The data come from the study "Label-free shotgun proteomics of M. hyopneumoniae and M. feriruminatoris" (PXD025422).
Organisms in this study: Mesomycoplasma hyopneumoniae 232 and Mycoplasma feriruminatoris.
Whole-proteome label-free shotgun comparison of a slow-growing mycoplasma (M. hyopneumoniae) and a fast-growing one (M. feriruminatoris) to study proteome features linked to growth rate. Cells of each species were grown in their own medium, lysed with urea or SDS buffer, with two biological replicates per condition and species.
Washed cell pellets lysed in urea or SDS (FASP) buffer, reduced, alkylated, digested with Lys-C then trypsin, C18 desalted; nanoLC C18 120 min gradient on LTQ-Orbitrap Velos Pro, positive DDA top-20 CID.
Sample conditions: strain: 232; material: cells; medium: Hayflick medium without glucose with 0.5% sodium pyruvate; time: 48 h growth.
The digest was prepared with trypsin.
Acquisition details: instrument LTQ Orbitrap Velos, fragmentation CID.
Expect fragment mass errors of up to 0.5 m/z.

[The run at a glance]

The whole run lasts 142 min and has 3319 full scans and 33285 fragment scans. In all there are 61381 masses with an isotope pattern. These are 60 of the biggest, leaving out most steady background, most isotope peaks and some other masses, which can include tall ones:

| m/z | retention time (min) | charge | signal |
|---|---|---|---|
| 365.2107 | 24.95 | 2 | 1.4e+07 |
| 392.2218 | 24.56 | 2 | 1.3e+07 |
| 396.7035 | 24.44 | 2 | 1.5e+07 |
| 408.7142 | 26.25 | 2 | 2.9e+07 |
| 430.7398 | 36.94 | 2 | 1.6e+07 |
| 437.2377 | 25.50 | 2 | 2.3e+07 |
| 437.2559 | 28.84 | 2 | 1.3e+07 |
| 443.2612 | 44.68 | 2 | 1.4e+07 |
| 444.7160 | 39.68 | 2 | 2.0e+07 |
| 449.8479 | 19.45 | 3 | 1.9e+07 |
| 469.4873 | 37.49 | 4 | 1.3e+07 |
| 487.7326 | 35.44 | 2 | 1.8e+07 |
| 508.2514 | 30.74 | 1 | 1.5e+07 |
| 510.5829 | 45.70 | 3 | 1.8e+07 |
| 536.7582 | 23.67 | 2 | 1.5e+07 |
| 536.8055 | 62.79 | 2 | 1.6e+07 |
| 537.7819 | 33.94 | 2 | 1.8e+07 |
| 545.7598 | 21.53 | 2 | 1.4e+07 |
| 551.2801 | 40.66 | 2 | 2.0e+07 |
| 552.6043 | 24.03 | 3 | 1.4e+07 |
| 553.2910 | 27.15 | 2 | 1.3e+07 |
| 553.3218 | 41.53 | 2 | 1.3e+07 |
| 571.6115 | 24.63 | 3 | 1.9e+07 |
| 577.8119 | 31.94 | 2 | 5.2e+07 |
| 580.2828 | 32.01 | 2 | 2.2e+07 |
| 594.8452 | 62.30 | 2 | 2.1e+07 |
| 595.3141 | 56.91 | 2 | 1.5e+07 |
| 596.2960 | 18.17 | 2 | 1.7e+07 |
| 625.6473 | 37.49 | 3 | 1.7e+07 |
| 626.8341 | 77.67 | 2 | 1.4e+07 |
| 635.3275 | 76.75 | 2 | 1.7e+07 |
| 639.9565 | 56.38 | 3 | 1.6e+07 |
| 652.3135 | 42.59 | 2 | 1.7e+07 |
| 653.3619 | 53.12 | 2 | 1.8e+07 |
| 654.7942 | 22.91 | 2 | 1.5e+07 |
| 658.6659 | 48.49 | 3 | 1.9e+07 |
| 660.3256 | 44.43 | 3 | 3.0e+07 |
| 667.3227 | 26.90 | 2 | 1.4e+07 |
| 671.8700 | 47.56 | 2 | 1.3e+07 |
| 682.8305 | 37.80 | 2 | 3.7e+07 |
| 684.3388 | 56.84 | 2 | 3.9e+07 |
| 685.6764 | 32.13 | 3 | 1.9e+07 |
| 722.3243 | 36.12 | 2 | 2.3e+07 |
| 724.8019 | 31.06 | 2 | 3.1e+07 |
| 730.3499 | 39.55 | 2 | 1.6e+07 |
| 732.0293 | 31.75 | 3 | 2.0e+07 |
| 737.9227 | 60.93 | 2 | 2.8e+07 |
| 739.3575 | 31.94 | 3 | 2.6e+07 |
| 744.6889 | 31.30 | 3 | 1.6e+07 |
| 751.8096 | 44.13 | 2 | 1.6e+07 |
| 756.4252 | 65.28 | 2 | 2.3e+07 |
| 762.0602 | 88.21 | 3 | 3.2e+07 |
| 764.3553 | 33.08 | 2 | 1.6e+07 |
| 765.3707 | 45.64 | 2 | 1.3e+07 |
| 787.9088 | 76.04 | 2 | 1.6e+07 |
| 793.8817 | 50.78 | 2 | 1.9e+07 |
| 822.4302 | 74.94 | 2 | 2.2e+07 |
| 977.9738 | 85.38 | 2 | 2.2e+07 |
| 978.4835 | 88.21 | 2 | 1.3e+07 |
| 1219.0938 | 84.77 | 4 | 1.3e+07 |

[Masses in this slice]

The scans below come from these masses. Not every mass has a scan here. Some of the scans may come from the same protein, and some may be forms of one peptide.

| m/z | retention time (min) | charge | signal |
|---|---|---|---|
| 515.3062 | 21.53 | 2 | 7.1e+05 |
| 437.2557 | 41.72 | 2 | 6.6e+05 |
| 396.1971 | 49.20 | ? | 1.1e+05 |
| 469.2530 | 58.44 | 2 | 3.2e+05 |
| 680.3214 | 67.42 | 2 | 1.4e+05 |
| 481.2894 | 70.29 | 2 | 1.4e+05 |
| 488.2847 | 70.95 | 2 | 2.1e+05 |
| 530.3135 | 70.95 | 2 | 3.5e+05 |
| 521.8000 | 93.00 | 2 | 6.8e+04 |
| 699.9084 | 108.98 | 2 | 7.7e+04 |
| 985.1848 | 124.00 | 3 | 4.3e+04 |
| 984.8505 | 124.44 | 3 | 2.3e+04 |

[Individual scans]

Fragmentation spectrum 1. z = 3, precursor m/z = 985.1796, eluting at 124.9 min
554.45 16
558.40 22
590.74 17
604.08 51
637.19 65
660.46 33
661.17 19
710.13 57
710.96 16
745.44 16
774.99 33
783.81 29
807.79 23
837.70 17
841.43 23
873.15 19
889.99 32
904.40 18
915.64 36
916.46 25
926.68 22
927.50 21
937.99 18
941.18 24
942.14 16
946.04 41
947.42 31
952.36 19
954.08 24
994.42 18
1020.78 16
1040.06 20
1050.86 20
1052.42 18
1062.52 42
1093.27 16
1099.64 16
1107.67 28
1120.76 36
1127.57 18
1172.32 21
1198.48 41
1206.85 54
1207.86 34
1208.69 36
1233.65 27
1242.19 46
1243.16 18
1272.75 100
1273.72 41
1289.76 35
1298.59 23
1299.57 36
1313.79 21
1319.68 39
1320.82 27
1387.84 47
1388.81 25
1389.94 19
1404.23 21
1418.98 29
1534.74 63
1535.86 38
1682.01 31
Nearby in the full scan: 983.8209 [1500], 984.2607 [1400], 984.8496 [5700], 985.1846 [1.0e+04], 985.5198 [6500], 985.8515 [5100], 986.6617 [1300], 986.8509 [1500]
Proposed sequence: HLLNSELDQGVLVFDPIFDLESNPLK via the M+1 peak
Confidence in the match: 0.15
Also possible: HLLNSELDQ[Deamidated]GVLVFDPIFDLESNPLK (prob. 0.10); HLLN[Deamidated]SELDQGVLVFDPIFDLESNPLK (prob. 0.10)
Peak assignments for the leading candidate: 558.40 = y5 | 915.64 = y8 | 1062.52 = y9 | 1272.75 = y11 | 637.19 = y11^2 | 1387.84 = y12 | 1534.74 = y13 | 952.36 = y17^2 | 1107.67 = b10 | 554.45 = b10^2 | 1206.85 = b11 | 604.08 = b11^2 | 1319.68 = b12 | 660.46 = b12^2 | 1418.98 = b13 | 710.13 = b13^2 | 783.81 = b14^2 | 841.43 = b15^2 | 946.04 = b17^2 | 1198.48 = b21^2 | 1298.59 = b23^2 | 904.40 = b8-18 | 1289.76 = b23-18^2 | 916.46 = y8+i | 1207.86 = b11+i | 1273.72 = y11+i | 1320.82 = b12+i | 1388.81 = y12+i | 1535.86 = y13+i

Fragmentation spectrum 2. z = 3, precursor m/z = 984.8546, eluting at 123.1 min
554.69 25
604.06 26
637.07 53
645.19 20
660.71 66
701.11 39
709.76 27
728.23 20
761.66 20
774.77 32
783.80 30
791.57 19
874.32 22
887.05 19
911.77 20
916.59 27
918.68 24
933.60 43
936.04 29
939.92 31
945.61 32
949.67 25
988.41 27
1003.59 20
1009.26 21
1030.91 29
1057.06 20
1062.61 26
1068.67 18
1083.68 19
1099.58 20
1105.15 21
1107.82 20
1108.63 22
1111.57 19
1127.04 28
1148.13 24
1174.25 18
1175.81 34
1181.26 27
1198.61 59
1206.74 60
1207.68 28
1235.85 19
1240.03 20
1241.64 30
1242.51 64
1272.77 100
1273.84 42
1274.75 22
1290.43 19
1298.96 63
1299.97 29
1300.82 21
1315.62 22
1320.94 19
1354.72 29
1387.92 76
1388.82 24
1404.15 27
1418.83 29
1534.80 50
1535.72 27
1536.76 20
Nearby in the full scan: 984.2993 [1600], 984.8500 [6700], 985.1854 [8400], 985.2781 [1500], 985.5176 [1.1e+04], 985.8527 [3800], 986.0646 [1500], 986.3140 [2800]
Proposed sequence: HLLNSELDQGVLVFDPIFDLESNPLK
Confidence in the match: 0.90
Peak assignments: 1062.61 = y9 | 1175.81 = y10 | 1272.77 = y11 | 637.07 = y11^2 | 1387.92 = y12 | 1534.80 = y13 | 874.32 = y15^2 | 1107.82 = b10 | 554.69 = b10^2 | 1206.74 = b11 | 604.06 = b11^2 | 660.71 = b12^2 | 1418.83 = b13 | 783.80 = b14^2 | 1198.61 = b21^2 | 1241.64 = b22^2 | 1298.96 = b23^2 | 1404.15 = b25^2 | 701.11 = b13-18^2 | 1207.68 = b11+i | 1273.84 = y11+i | 1388.82 = y12+i | 1535.72 = y13+i

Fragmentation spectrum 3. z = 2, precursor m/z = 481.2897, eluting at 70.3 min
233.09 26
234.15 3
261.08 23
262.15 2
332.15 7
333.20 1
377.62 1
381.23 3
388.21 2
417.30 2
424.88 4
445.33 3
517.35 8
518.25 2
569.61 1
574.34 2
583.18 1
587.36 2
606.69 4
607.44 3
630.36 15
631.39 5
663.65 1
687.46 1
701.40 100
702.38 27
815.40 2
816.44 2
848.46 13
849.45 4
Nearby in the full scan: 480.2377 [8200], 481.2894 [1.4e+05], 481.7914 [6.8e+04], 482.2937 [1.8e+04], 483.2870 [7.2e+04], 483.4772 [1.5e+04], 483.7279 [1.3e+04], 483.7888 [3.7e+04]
Proposed sequence: IFALEIQK
Confidence in the match: 0.99
Peak assignments: 388.21 = y3 | 517.35 = y4 | 630.36 = y5 | 701.40 = y6 | 848.46 = y7 | 424.88 = y7^2 | 261.08 = b2 | 332.15 = b3 | 445.33 = b4 | 574.34 = b5 | 815.40 = b7 | 233.09 = a2 | 518.25 = y4+i | 631.39 = y5+i | 702.38 = y6+i | 849.45 = y7+i

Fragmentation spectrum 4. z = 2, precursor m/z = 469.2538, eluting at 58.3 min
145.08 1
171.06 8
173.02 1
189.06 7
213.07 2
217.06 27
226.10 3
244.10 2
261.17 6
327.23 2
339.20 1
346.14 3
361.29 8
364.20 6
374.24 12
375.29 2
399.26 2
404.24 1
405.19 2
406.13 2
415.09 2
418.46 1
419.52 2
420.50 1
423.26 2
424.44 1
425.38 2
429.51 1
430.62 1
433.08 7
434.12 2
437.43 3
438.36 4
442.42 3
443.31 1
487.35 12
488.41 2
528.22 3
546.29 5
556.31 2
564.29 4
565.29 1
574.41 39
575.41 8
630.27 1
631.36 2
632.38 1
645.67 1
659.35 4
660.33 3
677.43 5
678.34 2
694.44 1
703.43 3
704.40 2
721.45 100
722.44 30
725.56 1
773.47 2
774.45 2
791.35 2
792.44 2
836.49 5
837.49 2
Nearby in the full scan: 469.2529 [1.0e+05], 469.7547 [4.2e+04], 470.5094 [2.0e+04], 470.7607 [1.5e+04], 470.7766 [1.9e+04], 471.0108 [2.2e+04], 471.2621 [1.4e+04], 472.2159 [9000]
Proposed sequence: TDFSLINK
Confidence in the match: 0.99
Peak assignments: 261.17 = y2 | 374.24 = y3 | 487.35 = y4 | 574.41 = y5 | 721.45 = y6 | 361.29 = y6^2 | 836.49 = y7 | 217.06 = b2 | 364.20 = b3 | 564.29 = b5 | 677.43 = b6 | 703.43 = y6-18 | 346.14 = b3-18 | 546.29 = b5-18 | 659.35 = b6-18 | 189.06 = a2 | 375.29 = y3+i | 488.41 = y4+i | 565.29 = b5+i | 575.41 = y5+i | 678.34 = b6+i | 722.44 = y6+i | 837.49 = y7+i

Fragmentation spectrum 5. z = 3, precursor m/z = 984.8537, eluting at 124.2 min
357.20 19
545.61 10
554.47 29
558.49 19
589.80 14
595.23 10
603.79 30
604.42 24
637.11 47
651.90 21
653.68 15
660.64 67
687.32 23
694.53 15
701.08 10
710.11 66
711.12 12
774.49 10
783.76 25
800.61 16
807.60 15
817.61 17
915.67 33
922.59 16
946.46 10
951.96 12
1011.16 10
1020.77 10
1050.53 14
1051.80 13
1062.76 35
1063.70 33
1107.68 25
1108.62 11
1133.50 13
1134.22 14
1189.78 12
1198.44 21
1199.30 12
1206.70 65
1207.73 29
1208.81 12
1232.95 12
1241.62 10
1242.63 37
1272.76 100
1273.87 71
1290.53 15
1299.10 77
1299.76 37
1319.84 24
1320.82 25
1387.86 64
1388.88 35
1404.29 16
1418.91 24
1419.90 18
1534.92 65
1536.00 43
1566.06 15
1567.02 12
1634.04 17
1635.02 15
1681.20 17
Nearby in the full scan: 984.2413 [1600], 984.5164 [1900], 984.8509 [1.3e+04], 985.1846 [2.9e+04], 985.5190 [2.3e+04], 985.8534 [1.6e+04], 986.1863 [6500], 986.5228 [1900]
Same precursor as scan 2. Shared peaks include scan 2's b21^2, b22^2, b23^2, y9, y11, y11^2, y12 and y13.
Proposed sequence: HLLNSELDQGVLVFDPIFDLESNPLK
Confidence in the match: 0.99
Peak assignments: 558.49 = y5 | 800.61 = y7 | 915.67 = y8 | 1062.76 = y9 | 1272.76 = y11 | 637.11 = y11^2 | 1387.86 = y12 | 1534.92 = y13 | 1634.04 = y14 | 817.61 = y14^2 | 694.53 = b6 | 807.60 = b7 | 922.59 = b8 | 1050.53 = b9 | 1107.68 = b10 | 554.47 = b10^2 | 1206.70 = b11 | 1319.84 = b12 | 660.64 = b12^2 | 1418.91 = b13 | 710.11 = b13^2 | 1566.06 = b14 | 783.76 = b14^2 | 946.46 = b17^2 | 1198.44 = b21^2 | 1241.62 = b22^2 | 1299.10 = b23^2 | 701.08 = b13-18^2 | 1232.95 = b22-18^2 | 1108.62 = b10+i | 1207.73 = b11+i | 1273.87 = y11+i | 1320.82 = b12+i | 1388.88 = y12+i | 1419.90 = b13+i | 1536.00 = y13+i | 1567.02 = b14+i | 1635.02 = y14+i

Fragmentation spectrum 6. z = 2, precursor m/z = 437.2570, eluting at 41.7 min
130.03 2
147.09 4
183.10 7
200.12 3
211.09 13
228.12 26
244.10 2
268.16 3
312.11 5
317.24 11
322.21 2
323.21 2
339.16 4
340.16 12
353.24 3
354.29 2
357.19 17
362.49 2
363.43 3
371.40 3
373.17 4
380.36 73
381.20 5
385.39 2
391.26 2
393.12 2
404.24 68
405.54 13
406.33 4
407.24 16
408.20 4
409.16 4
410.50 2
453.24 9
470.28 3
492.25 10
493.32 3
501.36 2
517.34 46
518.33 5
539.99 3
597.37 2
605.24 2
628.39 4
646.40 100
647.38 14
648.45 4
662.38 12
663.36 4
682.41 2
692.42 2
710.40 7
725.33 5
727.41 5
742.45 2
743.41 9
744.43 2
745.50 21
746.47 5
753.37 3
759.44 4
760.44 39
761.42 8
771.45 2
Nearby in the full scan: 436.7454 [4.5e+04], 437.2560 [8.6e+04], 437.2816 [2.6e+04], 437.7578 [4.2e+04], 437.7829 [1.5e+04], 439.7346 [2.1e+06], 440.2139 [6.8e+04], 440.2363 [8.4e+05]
Proposed sequence: LNEISGIK
Confidence in the match: 0.98
Peak assignments: 147.09 = y1 | 317.24 = y3 | 404.24 = y4 | 517.34 = y5 | 646.40 = y6 | 760.44 = y7 | 228.12 = b2 | 357.19 = b3 | 470.28 = b4 | 727.41 = b7 | 628.39 = y6-18 | 742.45 = y7-18 | 743.41 = y7-17 | 211.09 = b2-17 | 339.16 = b3-18 | 340.16 = b3-17 | 453.24 = b4-17 | 597.37 = b6-17 | 710.40 = b7-17 | 200.12 = a2 | 518.33 = y5+i | 647.38 = y6+i | 744.43 = y7-17+i | 761.42 = y7+i

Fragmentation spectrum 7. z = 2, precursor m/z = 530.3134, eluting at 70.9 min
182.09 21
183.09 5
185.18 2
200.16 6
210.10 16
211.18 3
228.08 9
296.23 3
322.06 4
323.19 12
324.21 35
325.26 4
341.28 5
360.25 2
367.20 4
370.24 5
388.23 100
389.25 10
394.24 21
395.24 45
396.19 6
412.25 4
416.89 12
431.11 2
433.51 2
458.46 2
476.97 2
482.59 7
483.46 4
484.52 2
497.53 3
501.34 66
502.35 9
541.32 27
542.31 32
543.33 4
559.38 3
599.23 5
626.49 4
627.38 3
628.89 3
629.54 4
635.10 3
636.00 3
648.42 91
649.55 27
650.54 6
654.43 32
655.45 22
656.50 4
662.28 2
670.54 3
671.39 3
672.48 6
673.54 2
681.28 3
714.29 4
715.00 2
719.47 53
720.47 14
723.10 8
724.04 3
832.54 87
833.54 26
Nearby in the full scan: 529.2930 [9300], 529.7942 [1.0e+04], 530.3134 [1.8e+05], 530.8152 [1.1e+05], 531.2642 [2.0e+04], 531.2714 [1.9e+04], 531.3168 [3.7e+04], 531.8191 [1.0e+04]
Proposed sequence: QVLAFIPGSK
Confidence in the match: 0.99
Peak assignments: 388.23 = y4 | 501.34 = y5 | 648.42 = y6 | 719.47 = y7 | 360.25 = y7^2 | 832.54 = y8 | 416.89 = y8^2 | 228.08 = b2 | 341.28 = b3 | 412.25 = b4 | 559.38 = b5 | 672.48 = b6 | 370.24 = y4-18 | 210.10 = b2-18 | 323.19 = b3-18 | 324.21 = b3-17 | 394.24 = b4-18 | 395.24 = b4-17 | 541.32 = b5-18 | 542.31 = b5-17 | 654.43 = b6-18 | 200.16 = a2 | 389.25 = y4+i | 396.19 = b4-17+i | 502.35 = y5+i | 543.33 = b5-17+i | 649.55 = y6+i | 673.54 = b6+i | 720.47 = y7+i | 833.54 = y8+i

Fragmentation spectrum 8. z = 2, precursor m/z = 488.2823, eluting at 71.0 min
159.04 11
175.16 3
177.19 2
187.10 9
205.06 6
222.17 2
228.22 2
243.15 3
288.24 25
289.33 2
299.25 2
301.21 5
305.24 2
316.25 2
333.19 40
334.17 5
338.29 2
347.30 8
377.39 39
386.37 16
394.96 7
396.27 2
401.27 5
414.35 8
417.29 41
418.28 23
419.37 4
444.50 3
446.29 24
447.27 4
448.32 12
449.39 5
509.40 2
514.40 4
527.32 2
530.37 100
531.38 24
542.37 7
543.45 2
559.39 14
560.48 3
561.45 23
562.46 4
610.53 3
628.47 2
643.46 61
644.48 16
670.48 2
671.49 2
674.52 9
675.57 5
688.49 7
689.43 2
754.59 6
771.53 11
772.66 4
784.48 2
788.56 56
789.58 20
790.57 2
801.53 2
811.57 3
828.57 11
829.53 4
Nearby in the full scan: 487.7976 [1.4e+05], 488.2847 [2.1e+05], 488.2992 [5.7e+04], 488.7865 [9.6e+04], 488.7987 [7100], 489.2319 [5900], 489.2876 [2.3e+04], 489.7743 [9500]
Proposed sequence: FGQILEIR
Confidence in the match: 0.90
Peak assignments: 175.16 = y1 | 288.24 = y2 | 417.29 = y3 | 530.37 = y4 | 643.46 = y5 | 771.53 = y6 | 386.37 = y6^2 | 828.57 = y7 | 205.06 = b2 | 333.19 = b3 | 446.29 = b4 | 559.39 = b5 | 688.49 = b6 | 801.53 = b7 | 377.39 = y6-18^2 | 811.57 = y7-17 | 187.10 = b2-18 | 542.37 = b5-17 | 784.48 = b7-17 | 177.19 = a2 | 305.24 = a3 | 447.27 = b4+i | 531.38 = y4+i | 543.45 = b5-17+i | 560.48 = b5+i | 644.48 = y5+i | 689.43 = b6+i | 772.66 = y6+i | 829.53 = y7+i

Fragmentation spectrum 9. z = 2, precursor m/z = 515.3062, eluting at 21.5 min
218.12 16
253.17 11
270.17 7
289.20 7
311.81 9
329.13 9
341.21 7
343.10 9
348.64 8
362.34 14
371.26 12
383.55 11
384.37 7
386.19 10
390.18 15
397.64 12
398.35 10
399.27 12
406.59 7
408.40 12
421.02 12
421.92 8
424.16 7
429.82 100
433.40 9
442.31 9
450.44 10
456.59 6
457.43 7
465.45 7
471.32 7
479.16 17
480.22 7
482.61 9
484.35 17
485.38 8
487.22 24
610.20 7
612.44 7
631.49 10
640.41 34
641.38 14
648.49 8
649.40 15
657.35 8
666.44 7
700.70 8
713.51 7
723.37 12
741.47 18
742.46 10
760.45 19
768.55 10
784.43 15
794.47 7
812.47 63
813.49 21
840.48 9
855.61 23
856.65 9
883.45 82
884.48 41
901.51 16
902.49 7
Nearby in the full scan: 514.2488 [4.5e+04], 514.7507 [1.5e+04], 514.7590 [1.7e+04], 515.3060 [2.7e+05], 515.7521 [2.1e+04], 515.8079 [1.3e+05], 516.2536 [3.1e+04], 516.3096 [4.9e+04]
Proposed sequence: IREIQTAAK
Confidence in the match: 0.90
Peak assignments: 218.12 = y2 | 289.20 = y3 | 390.18 = y4 | 631.49 = y6 | 760.45 = y7 | 270.17 = b2 | 399.27 = b3 | 640.41 = b5 | 741.47 = b6 | 812.47 = b7 | 883.45 = b8 | 253.17 = b2-17 | 723.37 = b6-18 | 794.47 = b7-18 | 371.26 = a3 | 484.35 = a4 | 612.44 = a5 | 713.51 = a6 | 641.38 = b5+i | 813.49 = b7+i | 884.48 = b8+i

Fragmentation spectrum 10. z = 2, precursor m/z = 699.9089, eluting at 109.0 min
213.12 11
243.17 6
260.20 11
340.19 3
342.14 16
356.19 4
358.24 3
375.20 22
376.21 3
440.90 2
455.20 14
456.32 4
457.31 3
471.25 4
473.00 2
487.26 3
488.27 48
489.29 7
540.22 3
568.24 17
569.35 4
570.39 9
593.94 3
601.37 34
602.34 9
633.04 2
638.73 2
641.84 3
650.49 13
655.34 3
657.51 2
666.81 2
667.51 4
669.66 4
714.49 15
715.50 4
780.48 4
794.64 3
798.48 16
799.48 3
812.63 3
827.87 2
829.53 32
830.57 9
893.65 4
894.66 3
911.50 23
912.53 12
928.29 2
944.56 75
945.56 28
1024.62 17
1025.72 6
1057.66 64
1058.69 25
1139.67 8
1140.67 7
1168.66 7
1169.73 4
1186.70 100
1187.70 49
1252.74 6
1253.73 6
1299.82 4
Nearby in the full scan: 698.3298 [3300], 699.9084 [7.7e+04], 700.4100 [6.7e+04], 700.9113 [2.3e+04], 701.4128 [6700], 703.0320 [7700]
Proposed sequence: VLELDDLILDIK
Confidence in the match: 0.99
Peak assignments: 260.20 = y2 | 375.20 = y3 | 488.27 = y4 | 601.37 = y5 | 714.49 = y6 | 829.53 = y7 | 944.56 = y8 | 1057.66 = y9 | 1186.70 = y10 | 593.94 = y10^2 | 1299.82 = y11 | 650.49 = y11^2 | 213.12 = b2 | 342.14 = b3 | 455.20 = b4 | 570.39 = b5 | 798.48 = b7 | 911.50 = b8 | 1024.62 = b9 | 1139.67 = b10 | 1252.74 = b11 | 243.17 = y2-17 | 358.24 = y3-17 | 471.25 = y4-17 | 1168.66 = y10-18 | 780.48 = b7-18 | 893.65 = b8-18 | 376.21 = y3+i | 456.32 = b4+i | 489.29 = y4+i | 602.34 = y5+i | 715.50 = y6+i | 799.48 = b7+i | 830.57 = y7+i | 894.66 = b8-18+i | 912.53 = b8+i | 945.56 = y8+i | 1025.72 = b9+i | 1058.69 = y9+i | 1187.70 = y10+i

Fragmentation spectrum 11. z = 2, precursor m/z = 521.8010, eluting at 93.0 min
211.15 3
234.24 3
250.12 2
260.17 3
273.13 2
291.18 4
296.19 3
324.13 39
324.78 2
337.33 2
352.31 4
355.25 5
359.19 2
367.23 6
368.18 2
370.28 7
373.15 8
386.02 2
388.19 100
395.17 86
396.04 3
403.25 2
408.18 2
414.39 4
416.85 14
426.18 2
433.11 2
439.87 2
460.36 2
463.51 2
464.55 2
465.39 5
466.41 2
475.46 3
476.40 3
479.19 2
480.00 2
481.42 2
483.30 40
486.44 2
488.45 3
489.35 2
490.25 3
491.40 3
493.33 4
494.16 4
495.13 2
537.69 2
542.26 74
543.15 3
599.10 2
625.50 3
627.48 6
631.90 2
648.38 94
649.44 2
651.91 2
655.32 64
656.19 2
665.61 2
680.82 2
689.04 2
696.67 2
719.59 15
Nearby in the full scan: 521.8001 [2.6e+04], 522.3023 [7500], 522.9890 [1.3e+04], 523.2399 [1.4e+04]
Against scan 7, the neutral mass is about 17.02 Da lighter. Shared peaks include scan 7's y4, y6, y7 and y8^2. Shifted by that mass: that scan's b2 to 211.15, b3 to 324.13, b4 to 395.17, b5 to 542.26, b6 to 655.32.
Proposed sequence: [Gln->pyro-Glu]-QVLAFIPGSK
Confidence in the match: 0.99
Peak assignments: 234.24 = y2 | 291.18 = y3 | 388.19 = y4 | 648.38 = y6 | 719.59 = y7 | 416.85 = y8^2 | 211.15 = b2 | 324.13 = b3 | 395.17 = b4 | 542.26 = b5 | 655.32 = b6 | 370.28 = y4-18 | 296.19 = a3 | 367.23 = a4 | 396.04 = b4+i | 543.15 = b5+i | 649.44 = y6+i | 656.19 = b6+i

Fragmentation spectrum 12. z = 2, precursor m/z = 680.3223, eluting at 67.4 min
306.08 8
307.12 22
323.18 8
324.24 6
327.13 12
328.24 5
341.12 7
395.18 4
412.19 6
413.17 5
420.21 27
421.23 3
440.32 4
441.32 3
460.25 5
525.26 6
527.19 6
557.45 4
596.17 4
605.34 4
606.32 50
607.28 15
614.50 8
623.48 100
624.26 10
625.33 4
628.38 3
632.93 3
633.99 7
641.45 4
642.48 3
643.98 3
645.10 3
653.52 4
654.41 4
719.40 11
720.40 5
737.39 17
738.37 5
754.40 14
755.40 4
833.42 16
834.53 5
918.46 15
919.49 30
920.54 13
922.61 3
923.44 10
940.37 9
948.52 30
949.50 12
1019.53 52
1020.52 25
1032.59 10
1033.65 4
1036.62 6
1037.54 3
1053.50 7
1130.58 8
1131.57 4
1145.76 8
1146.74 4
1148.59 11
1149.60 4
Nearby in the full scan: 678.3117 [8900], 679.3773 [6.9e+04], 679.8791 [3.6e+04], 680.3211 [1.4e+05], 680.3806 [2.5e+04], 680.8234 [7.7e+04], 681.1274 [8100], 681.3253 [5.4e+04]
Proposed sequence: NPEADNLWIC[Carbamidomethyl]K
Confidence in the match: 0.99
Peak assignments: 307.12 = y2 | 420.21 = y3 | 606.32 = y4 | 719.40 = y5 | 833.42 = y6 | 948.52 = y7 | 1019.53 = y8 | 1148.59 = y9 | 623.48 = y10^2 | 341.12 = b3 | 412.19 = b4 | 527.19 = b5 | 754.40 = b7 | 940.37 = b8 | 1053.50 = b9 | 1130.58 = y9-18 | 323.18 = b3-18 | 395.18 = b4-17 | 737.39 = b7-17 | 923.44 = b8-17 | 421.23 = y3+i | 607.28 = y4+i | 720.40 = y5+i | 738.37 = b7-17+i | 755.40 = b7+i | 834.53 = y6+i | 949.50 = y7+i | 1020.52 = y8+i | 1149.60 = y9+i

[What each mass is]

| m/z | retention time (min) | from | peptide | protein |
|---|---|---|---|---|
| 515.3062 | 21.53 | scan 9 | IREIQTAAK | pheT |
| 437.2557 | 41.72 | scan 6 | LNEISGIK | pheT |
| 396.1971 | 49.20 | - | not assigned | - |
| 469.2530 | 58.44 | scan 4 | TDFSLINK | pheT |
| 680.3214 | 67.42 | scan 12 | NPEADNLWIC[Carbamidomethyl]K | pheT |
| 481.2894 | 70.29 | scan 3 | IFALEIQK | pheT |
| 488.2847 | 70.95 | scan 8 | FGQILEIR | pheT |
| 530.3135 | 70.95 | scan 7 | QVLAFIPGSK | pheT |
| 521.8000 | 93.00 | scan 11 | [Gln->pyro-Glu]-QVLAFIPGSK | pheT |
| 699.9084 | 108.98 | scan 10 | VLELDDLILDIK | pheT |
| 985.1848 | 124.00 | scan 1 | HLLNSELDQGVLVFDPIFDLESNPLK via the M+1 peak (only a guess) | pheT, if the peptide is right |
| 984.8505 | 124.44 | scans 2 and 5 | HLLNSELDQGVLVFDPIFDLESNPLK | pheT |

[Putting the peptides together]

- Scans 2, 3, 4, 5, 6, 7, 8, 9, 10, 11 and 12: 9 peptides of Phenylalanine--tRNA ligase beta subunit (pheT, Q601U6, Mesomycoplasma hyopneumoniae). These scans cover residues 39-54, 56-66, 73-81, 88-97, 128-165, 189-196 and 216-223 of its 718 residues. Scan 1 may belong here too.